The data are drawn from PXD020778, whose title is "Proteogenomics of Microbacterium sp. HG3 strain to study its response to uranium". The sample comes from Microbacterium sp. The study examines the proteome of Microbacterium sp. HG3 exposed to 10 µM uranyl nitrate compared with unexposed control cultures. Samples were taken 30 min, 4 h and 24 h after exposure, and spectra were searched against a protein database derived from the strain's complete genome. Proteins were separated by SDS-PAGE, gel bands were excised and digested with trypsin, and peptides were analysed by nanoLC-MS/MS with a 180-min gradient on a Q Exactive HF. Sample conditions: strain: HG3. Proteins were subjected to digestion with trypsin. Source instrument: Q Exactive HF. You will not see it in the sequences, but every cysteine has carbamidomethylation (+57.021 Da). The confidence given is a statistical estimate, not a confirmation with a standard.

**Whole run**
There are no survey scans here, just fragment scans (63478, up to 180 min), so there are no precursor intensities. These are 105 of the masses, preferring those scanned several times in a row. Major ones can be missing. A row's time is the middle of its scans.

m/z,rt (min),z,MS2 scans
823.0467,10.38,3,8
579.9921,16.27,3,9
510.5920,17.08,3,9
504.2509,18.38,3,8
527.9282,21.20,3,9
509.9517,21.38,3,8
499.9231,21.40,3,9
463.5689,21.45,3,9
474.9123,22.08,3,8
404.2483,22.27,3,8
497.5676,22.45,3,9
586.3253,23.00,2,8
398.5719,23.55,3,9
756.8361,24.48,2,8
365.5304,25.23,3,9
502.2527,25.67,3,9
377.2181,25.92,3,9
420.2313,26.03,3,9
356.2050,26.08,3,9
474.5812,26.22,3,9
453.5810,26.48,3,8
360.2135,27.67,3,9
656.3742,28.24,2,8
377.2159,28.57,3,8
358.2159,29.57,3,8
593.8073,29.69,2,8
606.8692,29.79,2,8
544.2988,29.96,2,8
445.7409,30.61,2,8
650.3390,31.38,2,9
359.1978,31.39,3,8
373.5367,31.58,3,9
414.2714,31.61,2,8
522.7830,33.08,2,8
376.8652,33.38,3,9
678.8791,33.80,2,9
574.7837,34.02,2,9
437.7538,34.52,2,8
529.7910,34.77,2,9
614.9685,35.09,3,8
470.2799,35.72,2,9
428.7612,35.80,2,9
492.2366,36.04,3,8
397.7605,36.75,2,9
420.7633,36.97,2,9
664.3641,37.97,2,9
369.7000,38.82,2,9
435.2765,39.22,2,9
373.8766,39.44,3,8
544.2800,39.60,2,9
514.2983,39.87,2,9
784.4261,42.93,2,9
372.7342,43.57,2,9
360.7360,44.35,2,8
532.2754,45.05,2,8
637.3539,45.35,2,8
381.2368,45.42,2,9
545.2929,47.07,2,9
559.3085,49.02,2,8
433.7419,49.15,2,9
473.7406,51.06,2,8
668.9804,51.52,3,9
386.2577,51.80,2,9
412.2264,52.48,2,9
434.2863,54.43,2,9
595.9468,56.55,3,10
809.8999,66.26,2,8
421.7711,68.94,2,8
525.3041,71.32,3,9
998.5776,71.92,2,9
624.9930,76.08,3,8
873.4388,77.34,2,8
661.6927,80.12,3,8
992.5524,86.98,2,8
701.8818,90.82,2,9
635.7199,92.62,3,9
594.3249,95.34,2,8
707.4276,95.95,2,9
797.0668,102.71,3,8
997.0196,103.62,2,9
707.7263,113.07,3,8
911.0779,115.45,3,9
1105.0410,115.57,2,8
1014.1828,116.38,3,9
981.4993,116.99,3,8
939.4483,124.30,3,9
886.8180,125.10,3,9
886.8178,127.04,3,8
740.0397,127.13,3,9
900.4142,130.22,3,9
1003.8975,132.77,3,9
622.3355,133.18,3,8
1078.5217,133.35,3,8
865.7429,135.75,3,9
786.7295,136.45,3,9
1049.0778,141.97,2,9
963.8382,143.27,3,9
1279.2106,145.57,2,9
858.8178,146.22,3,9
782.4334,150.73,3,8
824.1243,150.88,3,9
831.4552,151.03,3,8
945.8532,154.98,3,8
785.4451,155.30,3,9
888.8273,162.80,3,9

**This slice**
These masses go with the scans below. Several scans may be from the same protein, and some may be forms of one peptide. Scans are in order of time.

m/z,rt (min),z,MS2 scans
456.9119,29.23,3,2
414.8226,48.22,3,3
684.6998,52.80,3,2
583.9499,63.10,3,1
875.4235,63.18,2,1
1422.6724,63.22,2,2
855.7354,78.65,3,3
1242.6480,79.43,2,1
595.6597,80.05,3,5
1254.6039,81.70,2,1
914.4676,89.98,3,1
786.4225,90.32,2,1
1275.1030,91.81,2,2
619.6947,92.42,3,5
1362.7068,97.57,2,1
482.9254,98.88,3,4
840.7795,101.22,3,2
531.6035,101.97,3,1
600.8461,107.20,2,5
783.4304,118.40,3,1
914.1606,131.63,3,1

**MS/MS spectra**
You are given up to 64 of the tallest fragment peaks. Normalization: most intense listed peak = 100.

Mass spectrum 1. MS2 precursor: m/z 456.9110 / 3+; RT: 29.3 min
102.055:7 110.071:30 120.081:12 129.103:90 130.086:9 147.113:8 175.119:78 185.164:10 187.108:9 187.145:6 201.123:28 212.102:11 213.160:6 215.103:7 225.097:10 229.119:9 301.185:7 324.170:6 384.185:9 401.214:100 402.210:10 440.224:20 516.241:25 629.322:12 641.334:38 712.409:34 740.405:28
Best match: ANREIGVLDPER (0.90)
From: Aspartate ammonia-lyase (PWF71_09765, A0AAJ5V9R9, Microbacterium maritypicum)
Ion assignments:
102.055: Imm-E
175.119: y1
185.164: int(VL-CO)
201.123: int(LD-CO)
213.160: int(VL)
229.119: int(LD)
384.185: y3-NH3
401.214: y3
516.241: y4
629.322: y5
641.334: b6
712.409: a7
740.405: b7

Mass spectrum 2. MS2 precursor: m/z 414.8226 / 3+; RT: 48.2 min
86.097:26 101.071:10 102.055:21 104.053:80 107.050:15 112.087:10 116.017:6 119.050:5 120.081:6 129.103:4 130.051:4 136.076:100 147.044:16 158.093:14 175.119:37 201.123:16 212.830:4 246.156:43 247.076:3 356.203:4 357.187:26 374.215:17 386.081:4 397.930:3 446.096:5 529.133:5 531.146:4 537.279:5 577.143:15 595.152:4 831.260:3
Best match: none found

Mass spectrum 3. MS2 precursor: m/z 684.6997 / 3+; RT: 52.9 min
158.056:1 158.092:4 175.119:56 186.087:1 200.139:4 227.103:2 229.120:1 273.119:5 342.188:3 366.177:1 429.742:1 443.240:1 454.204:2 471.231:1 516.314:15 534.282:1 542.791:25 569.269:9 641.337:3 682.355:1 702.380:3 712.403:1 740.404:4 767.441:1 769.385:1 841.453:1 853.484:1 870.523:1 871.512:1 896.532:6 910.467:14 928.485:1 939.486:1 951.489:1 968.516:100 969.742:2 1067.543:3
Against scan 1, this peptide measures about 683.37 Da heavier. Recurring here: scan 1's b6, b7 and y1.
Best match: ANREIGVLDPERADLIDR (0.99)
From: Aspartate ammonia-lyase (PWF71_09765, A0AAJ5V9R9, Microbacterium maritypicum)
Ion assignments:
158.092: a2
175.119: y1
186.087: b2
227.103: int(PE)
229.120: int(LD)
273.119: y2-NH3
342.188: b3
429.742: y7++
454.204: b4-NH3
471.231: b4
516.314: y4
534.282: y9-NH3++
542.791: y9++
569.269: int(PERAD)
641.337: b6
682.355: int(PERADL)
702.380: y6
740.404: b7
841.453: y7-NH3
853.484: b8
939.486: b17++
951.489: b9-NH3
968.516: b9
1067.543: y9-NH3

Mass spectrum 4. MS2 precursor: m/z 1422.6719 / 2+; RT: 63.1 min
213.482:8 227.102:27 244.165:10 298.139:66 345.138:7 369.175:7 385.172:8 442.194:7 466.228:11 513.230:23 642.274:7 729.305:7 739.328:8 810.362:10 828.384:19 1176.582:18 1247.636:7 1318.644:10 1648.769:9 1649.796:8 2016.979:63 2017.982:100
Best match: SDAAPEASVPAEASATAAASATAETTEAAPK (0.90)
Ion assignments:
244.165: y2
298.139: int(APE)
345.138: b4
369.175: int(AAPE)
385.172: int(PEAS)
442.194: b5
642.274: b7
729.305: b8
810.362: b9-H2O
828.384: b9
1176.582: y12
1318.644: y14
2016.979: y22
2017.982: y22 M+1

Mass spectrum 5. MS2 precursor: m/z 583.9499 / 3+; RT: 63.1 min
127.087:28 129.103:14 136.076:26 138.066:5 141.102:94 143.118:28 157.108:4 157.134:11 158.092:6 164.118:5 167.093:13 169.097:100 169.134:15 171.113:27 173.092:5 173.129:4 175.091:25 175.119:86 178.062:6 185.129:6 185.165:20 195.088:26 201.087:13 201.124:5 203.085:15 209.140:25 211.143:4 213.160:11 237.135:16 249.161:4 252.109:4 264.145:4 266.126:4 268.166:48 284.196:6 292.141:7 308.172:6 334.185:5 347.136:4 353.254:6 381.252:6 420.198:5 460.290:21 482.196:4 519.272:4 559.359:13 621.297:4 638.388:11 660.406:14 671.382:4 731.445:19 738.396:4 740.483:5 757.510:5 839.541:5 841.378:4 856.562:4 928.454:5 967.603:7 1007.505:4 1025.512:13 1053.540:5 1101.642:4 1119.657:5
Best match: AMAEESEEAAATVTALR (0.90)
From: Asparagine synthase (MLI01_29660, A0A4Y4B8D4, Microbacterium maritypicum)
Ion assignments:
157.108: y1-H2O
158.092: y1-NH3
175.091: a2
175.119: y1
203.085: b2
460.290: y4
559.359: y5
660.406: y6
731.445: y7

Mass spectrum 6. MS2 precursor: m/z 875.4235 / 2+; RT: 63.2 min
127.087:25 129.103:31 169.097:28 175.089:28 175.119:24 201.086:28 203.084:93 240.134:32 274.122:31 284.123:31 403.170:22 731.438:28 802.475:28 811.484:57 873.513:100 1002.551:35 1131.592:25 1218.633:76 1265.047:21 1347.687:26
Same neutral mass as scan 5, at another charge and at about the same time. The peaks in common include scan 5's b2, y1 and y7.
Best match: AMAEESEEAAATVTALR (0.99)
From: Asparagine synthase (MLI01_29660, A0A4Y4B8D4, Microbacterium maritypicum)
Ion assignments:
175.089: a2
175.119: y1
201.086: int(AE)
203.084: b2
274.122: b3
403.170: b4
731.438: y7
802.475: y8
873.513: y9
1002.551: y10
1131.592: y11
1218.633: y12
1347.687: y13

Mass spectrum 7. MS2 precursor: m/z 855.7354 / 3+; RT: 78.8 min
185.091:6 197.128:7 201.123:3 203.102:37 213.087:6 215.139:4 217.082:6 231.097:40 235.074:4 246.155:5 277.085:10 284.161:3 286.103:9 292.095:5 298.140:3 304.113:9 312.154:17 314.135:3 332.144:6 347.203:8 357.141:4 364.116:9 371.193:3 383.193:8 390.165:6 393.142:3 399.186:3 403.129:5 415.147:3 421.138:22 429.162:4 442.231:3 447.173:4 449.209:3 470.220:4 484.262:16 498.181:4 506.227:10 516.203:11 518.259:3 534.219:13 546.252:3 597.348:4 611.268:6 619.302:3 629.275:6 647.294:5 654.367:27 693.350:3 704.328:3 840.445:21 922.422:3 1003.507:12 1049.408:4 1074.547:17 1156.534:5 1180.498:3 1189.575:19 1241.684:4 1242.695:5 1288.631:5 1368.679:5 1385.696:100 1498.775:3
Best match: TETDSLGSM(+15.99)EIPVDAYWGIHTAR (0.99)
From: Aspartate ammonia-lyase (PWF71_09765, A0AAJ5V9R9, Microbacterium maritypicum)
Ion assignments:
197.128: int(PV)
201.123: int(SL)
203.102: a2
213.087: b2-H2O
217.082: int(TD)
231.097: b2
235.074: int(SM(+15.99))
246.155: y2
277.085: int(M(+15.99)E)
286.103: int(TDS-H2O)
292.095: int(GSM(+15.99))
304.113: int(TDS)
312.154: int(PVD)
314.135: b3-H2O
332.144: b3
347.203: y3
364.116: int(SM(+15.99)E)
383.193: int(PVDA)
421.138: int(GSM(+15.99)E)
429.162: b4-H2O
447.173: b4
484.262: y4
546.252: int(PVDAY)
597.348: y5
629.275: b6-H2O
647.294: b6
654.367: y6
693.350: y12++
840.445: y7
1003.507: y8
1049.408: b10-H2O
1074.547: y9
1180.498: b11
1189.575: y10
1288.631: y11
1368.679: y12-NH3
1385.696: y12
1498.775: y13

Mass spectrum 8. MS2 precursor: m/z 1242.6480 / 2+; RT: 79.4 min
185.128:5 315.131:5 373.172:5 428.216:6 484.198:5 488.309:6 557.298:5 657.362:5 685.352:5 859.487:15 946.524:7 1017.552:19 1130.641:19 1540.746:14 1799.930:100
Best match: LAQDTGVPEDNTIIASNGTVIDLK (0.90)
Ion assignments:
185.128: b2
315.131: int(AQD)
373.172: int(DTGV)
428.216: b4
488.309: y4
685.352: b7
859.487: y8
946.524: y9
1017.552: y10
1130.641: y11
1799.930: y17

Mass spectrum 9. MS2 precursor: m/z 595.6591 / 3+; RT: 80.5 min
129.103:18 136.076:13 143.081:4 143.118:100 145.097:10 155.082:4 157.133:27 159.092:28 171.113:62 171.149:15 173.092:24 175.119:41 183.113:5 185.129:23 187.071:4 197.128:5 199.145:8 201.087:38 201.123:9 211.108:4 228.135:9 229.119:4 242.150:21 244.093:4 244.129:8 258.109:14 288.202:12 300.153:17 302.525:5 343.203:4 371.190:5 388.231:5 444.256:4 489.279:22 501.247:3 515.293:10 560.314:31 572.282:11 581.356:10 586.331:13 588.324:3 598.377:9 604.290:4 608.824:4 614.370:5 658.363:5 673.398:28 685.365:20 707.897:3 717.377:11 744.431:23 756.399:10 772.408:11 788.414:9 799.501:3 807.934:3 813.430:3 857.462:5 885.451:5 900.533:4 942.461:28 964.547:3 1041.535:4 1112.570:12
Best match: GRTADAIAEGVAIATAAAR (0.99)
From: Asparagine synthase (MLI01_29660, A0A4Y4B8D4, Microbacterium maritypicum)
Ion assignments:
175.119: y1
228.135: int(GVA)
244.129: int(ATA)
258.109: int(ADA)
300.153: int(DAI)
371.190: int(ADAI)
388.231: y4
489.279: y5
501.247: b5
515.293: y11++
560.314: y6
572.282: b6
673.398: y7
685.365: b7
744.431: y8
756.399: b8
885.451: b9
900.533: y10
942.461: b10
1041.535: b11
1112.570: b12

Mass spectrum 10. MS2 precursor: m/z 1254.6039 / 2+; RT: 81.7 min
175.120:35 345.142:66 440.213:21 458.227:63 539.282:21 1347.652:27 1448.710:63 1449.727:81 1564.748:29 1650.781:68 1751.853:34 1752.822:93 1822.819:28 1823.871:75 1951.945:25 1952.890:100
Best match: TAGDLVEATSDTGSFMSFSSTLKR (0.90)
From: Aspartate ammonia-lyase (PWF71_09765, A0AAJ5V9R9, Microbacterium maritypicum)
Ion assignments:
175.120: y1
345.142: b4
440.213: b5-H2O
458.227: b5
539.282: b6-H2O
1347.652: y12
1448.710: y13
1650.781: y15
1751.853: y16
1951.945: y18

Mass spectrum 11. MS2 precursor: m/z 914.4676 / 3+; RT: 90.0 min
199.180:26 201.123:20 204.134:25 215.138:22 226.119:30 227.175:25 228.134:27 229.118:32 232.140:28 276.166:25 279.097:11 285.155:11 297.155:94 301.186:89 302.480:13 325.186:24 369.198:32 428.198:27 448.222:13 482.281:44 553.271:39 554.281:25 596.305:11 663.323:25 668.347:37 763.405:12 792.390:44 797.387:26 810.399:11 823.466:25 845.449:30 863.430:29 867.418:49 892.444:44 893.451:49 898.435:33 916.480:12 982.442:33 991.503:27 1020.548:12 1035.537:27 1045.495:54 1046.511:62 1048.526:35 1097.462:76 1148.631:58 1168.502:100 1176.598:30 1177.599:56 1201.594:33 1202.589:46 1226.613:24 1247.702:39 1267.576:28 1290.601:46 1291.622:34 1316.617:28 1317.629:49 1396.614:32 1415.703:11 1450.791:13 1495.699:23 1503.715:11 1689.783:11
Best match: LLSSGPQAGLGEINLPAMQAGSSIM(+15.99)PGK as its M+1 isotope (0.45) or LLSSGPQAGLGEIN(+0.98)LPAMQAGSSIM(+15.99)PGK (0.35) or LLSSGPQ(+0.98)AGLGEINLPAMQAGSSIM(+15.99)PGK (0.10)
The extra dalton could be deamidation or an isotope peak.
From: Aspartate ammonia-lyase (PWF71_09765, A0AAJ5V9R9, Microbacterium maritypicum)
Ion assignments, assuming the first:
199.180: a2
204.134: y2
227.175: b2
301.186: y3
448.222: y4
792.390: y8
863.430: y9
1226.613: y13-CH4SO
1450.791: b15

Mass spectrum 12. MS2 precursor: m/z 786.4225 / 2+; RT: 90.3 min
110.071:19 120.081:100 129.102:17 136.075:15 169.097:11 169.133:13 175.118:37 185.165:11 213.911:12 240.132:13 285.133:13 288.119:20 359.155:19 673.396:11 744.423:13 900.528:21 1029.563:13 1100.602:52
Relative to scan 9, this peptide measures about 213.13 Da lighter. Shared peaks include scan 9's y1, y7 and y10. Moved by the same mass: scan 9's b5 to 288.119 (b3 here), b6 to 359.155 (b4 here).
Best match: TADAIAEGVAIATAAAR (0.99)
From: Asparagine synthase (MLI01_29660, A0A4Y4B8D4, Microbacterium maritypicum)
Ion assignments:
175.118: y1
288.119: b3
359.155: b4
673.396: y7
900.528: y10
1029.563: y11
1100.602: y12

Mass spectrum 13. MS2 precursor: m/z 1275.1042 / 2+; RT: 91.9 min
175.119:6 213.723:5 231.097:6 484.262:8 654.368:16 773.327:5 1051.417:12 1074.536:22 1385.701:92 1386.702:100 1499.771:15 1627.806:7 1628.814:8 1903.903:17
Compared with scan 7, this peptide measures about 15.99 Da lighter. Recurring here: that scan's b2, y4, y6, y9 and y12.
Best match: TETDSLGSMEIPVDAYWGIHTAR (0.90)
From: Aspartate ammonia-lyase (PWF71_09765, A0AAJ5V9R9, Microbacterium maritypicum)
Ion assignments:
175.119: y1
231.097: b2
484.262: y4
654.368: y6
773.327: b8-H2O
1051.417: b10
1074.536: y9
1385.701: y12
1386.702: y12 M+1
1627.806: y14
1628.814: y14 M+1

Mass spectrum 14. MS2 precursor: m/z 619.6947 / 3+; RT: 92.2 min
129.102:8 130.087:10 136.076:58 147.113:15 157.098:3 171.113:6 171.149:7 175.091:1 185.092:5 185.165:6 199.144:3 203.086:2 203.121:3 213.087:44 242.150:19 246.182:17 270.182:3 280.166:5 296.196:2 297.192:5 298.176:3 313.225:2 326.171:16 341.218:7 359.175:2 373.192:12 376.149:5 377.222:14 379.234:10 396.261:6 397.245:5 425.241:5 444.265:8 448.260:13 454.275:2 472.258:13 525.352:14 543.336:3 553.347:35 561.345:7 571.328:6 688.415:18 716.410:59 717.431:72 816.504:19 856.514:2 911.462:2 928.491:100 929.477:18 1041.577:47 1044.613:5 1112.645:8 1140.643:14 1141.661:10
Best match: RPISVYPDLVVGLAMVK (0.99)
From: Aspartate ammonia-lyase (PWF71_09765, A0AAJ5V9R9, Microbacterium maritypicum)
Ion assignments:
129.102: y1-H2O
130.087: y1-NH3
136.076: Imm-Y
147.113: y1
157.098: int(VG)
171.113: int(GL)
171.149: int(VV-CO)
175.091: int(AM-CO)
185.092: int(PD-CO)
199.144: int(VV)
203.086: int(AM)
213.087: int(PD)
242.150: int(GLA)
246.182: y2
270.182: int(VGL)
280.166: int(PIS-H2O)
298.176: int(PIS)
326.171: int(PDL)
341.218: int(VGLA)
373.192: int(GLAM)
376.149: int(YPD)
377.222: y3
397.245: int(PISV)
425.241: int(PDLV)
448.260: y4
454.275: b4
525.352: a5
553.347: b5
561.345: y5
688.415: a6
716.410: b6
717.431: y7
816.504: y8
911.462: b8-NH3
928.491: b8
1041.577: b9
1044.613: y10
1112.645: a10
1140.643: b10
1141.661: y11

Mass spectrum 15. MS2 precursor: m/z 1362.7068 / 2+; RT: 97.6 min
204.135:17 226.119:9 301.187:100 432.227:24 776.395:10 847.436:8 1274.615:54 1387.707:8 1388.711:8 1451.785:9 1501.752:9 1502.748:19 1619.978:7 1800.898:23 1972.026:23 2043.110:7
Best match: LLSSGPQAGLGEINLPAMQAGSSIMPGK (0.90)
From: Aspartate ammonia-lyase (PWF71_09765, A0AAJ5V9R9, Microbacterium maritypicum)
Ion assignments:
204.135: y2
226.119: int(PQ)
301.187: y3
432.227: y4
776.395: y8
847.436: y9
1274.615: y13
1387.707: y14
1388.711: y14 M+1
1501.752: y15
1800.898: y18

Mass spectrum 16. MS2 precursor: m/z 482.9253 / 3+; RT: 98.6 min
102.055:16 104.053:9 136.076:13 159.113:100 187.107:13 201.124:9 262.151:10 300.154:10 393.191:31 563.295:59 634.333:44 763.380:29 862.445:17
Best match: SVADLVVEAGLMSR (0.99)
From: Aspartate ammonia-lyase (PWF71_09765, A0AAJ5V9R9, Microbacterium maritypicum)
Ion assignments:
102.055: Imm-E
104.053: Imm-M
159.113: a2
187.107: b2
262.151: y2
300.154: int(ADL)
393.191: y3
563.295: y5
634.333: y6
763.380: y7
862.445: y8

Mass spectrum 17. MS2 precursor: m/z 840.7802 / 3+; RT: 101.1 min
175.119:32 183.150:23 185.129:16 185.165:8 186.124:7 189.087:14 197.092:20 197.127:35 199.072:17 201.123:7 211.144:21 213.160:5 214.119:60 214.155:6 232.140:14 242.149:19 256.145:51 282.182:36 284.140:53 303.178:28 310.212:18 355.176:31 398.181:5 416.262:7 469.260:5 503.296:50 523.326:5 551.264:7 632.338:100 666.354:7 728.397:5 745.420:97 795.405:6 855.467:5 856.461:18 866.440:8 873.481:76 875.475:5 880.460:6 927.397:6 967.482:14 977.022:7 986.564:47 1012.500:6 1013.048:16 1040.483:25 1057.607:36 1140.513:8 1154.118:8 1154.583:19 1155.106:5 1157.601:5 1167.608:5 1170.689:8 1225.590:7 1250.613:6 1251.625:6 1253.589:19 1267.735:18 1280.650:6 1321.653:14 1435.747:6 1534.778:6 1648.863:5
Best match: VNPWAGEDRDLPLALQIESIAGR (0.99)
Ion assignments:
175.119: y1
183.150: int(LP-CO)
185.129: int(LA)
186.124: a2
197.092: b2-NH3
201.123: int(SI)
211.144: int(LP)
214.119: b2
214.155: int(LQ-CO)
232.140: y2
242.149: int(LQ)
256.145: int(PW-CO)
282.182: int(PLA)
284.140: int(PW)
303.178: y3
355.176: int(PWA)
398.181: int(NPW)
416.262: y4
503.296: y5
523.326: int(PLALQ)
551.264: b5-NH3
632.338: y6
728.397: y7-NH3
745.420: y7
855.467: y8-H2O
856.461: y8-NH3
873.481: y8
875.475: y16-NH3++
977.022: y18++
986.564: y9
1057.607: y10
1140.513: b10
1154.118: y21++
1170.689: y11
1253.589: b11
1267.735: y12
1534.778: b14

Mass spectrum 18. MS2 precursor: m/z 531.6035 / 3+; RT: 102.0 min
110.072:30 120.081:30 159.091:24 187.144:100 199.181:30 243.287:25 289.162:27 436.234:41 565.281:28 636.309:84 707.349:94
Best match: TLDDAVATVAAEFGGR (0.90)
Ion assignments:
120.081: Imm-F
187.144: a2
289.162: y3
436.234: y4
565.281: y5
636.309: y6
707.349: y7

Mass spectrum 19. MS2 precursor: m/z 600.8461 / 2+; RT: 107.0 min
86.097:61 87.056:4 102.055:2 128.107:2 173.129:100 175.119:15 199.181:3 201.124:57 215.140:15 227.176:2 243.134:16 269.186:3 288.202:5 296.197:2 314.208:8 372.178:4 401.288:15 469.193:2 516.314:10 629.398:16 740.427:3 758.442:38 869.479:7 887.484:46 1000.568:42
Best match: SLLEELDLLR (0.99)
From: Aspartate ammonia-lyase (PWF71_09765, A0AAJ5V9R9, Microbacterium maritypicum)
Ion assignments:
86.097: Imm-L/I
102.055: Imm-E
173.129: a2
175.119: y1
199.181: int(LL-CO)
201.124: b2
215.140: int(LE-CO)
227.176: int(LL)
243.134: int(LE)
288.202: y2
296.197: b3-H2O
314.208: b3
372.178: int(LEE)
401.288: y3
516.314: y4
629.398: y5
740.427: y6-H2O
758.442: y6
869.479: y7-H2O
887.484: y7
1000.568: y8

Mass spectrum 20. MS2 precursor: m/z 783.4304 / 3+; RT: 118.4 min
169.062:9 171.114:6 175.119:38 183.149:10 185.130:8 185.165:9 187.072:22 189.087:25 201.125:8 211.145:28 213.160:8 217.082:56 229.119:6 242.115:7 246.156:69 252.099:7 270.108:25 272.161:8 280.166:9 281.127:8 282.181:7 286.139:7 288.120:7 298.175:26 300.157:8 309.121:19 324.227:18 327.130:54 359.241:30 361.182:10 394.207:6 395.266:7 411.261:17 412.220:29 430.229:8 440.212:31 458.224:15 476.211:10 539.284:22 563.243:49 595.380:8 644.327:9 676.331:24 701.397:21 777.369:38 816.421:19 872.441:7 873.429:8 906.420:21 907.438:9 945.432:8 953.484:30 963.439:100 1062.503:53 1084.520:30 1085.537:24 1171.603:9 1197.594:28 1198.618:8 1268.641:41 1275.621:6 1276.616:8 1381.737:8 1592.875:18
Best match: EGTGLVISPLIALMHDQVDALR (0.99)
From: DNA helicase RecQ (recQ, A0AAD3ZY72, Microbacterium maritypicum)
Ion assignments:
169.062: b2-H2O
175.119: y1
187.072: b2
270.108: b3-H2O
272.161: int(TGL)
280.166: int(ISP-H2O)
286.139: int(VDA)
288.120: b3
298.175: int(ISP)
300.157: int(DAL)
324.227: int(PLI)
327.130: b4-H2O
359.241: y3
395.266: int(PLIA)
411.261: int(ISPL)
430.229: a5
440.212: b5-H2O
458.224: b5
539.284: b6-H2O
701.397: y6
816.421: y7
953.484: y8
1084.520: y9
1197.594: y10
1268.641: y11
1381.737: y12

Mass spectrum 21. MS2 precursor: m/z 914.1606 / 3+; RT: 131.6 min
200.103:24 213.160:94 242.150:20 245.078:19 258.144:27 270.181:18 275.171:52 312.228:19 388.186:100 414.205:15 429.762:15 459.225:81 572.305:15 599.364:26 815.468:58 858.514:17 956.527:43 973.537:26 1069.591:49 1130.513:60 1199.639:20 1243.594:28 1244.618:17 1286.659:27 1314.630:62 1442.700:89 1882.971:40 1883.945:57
Best match: (-17.03)-QYLALGDRDDLAQLVLDELALTRR (0.90)
Ion assignments:
200.103: int(AQ)
213.160: int(LV)
242.150: int(QL)
245.078: int(DE)
388.186: b3
429.762: y7++
459.225: b4
572.305: b5
599.364: y5-NH3
858.514: y7
956.527: y8-NH3
973.537: y8
1069.591: y9-NH3
1130.513: b10
1243.594: b11
1314.630: b12
1442.700: b13
1882.971: b17

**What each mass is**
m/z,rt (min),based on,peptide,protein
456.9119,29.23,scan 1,ANREIGVLDPER,Aspartate ammonia-lyase (A0AAJ5V9R9)
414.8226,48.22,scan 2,unknown,-
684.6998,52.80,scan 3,ANREIGVLDPERADLIDR,Aspartate ammonia-lyase (A0AAJ5V9R9)
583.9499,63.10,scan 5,AMAEESEEAAATVTALR,Asparagine synthase (A0A4Y4B8D4)
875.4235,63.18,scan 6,AMAEESEEAAATVTALR,Asparagine synthase (A0A4Y4B8D4)
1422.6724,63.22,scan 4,SDAAPEASVPAEASATAAASATAETTEAAPK,-
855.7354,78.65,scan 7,TETDSLGSM(+15.99)EIPVDAYWGIHTAR,Aspartate ammonia-lyase (A0AAJ5V9R9)
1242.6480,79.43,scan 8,LAQDTGVPEDNTIIASNGTVIDLK,-
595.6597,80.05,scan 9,GRTADAIAEGVAIATAAAR,Asparagine synthase (A0A4Y4B8D4)
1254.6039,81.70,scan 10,TAGDLVEATSDTGSFMSFSSTLKR,Aspartate ammonia-lyase (A0AAJ5V9R9)
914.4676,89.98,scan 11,LLSSGPQAGLGEINLPAMQAGSSIM(+15.99)PGK as its M+1 isotope (uncertain),Aspartate ammonia-lyase (A0AAJ5V9R9)
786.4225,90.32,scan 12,TADAIAEGVAIATAAAR,Asparagine synthase (A0A4Y4B8D4)
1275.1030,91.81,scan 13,TETDSLGSMEIPVDAYWGIHTAR,Aspartate ammonia-lyase (A0AAJ5V9R9)
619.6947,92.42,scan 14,RPISVYPDLVVGLAMVK,Aspartate ammonia-lyase (A0AAJ5V9R9)
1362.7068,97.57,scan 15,LLSSGPQAGLGEINLPAMQAGSSIMPGK,Aspartate ammonia-lyase (A0AAJ5V9R9)
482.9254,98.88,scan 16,SVADLVVEAGLMSR,Aspartate ammonia-lyase (A0AAJ5V9R9)
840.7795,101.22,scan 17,VNPWAGEDRDLPLALQIESIAGR,-
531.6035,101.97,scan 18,TLDDAVATVAAEFGGR,-
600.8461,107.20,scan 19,SLLEELDLLR,Aspartate ammonia-lyase (A0AAJ5V9R9)
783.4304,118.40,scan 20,EGTGLVISPLIALMHDQVDALR,recQ
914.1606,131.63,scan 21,(-17.03)-QYLALGDRDDLAQLVLDELALTRR,-

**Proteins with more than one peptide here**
- Scans 1, 3, 7, 10, 11, 13, 14, 15, 16 and 19: 8 peptides of Aspartate ammonia-lyase (PWF71_09765, A0AAJ5V9R9, Microbacterium maritypicum). These scans cover residues 11-33, 43-59, 65-82, 165-174, 266-289, 303-330 and 440-453 of its 486 residues.
- Scans 5, 6, 9 and 12: 3 peptides of Asparagine synthase (MLI01_29660, A0A4Y4B8D4, Microbacterium maritypicum). These scans cover residues 4-22 and 55-71 of its 196 residues.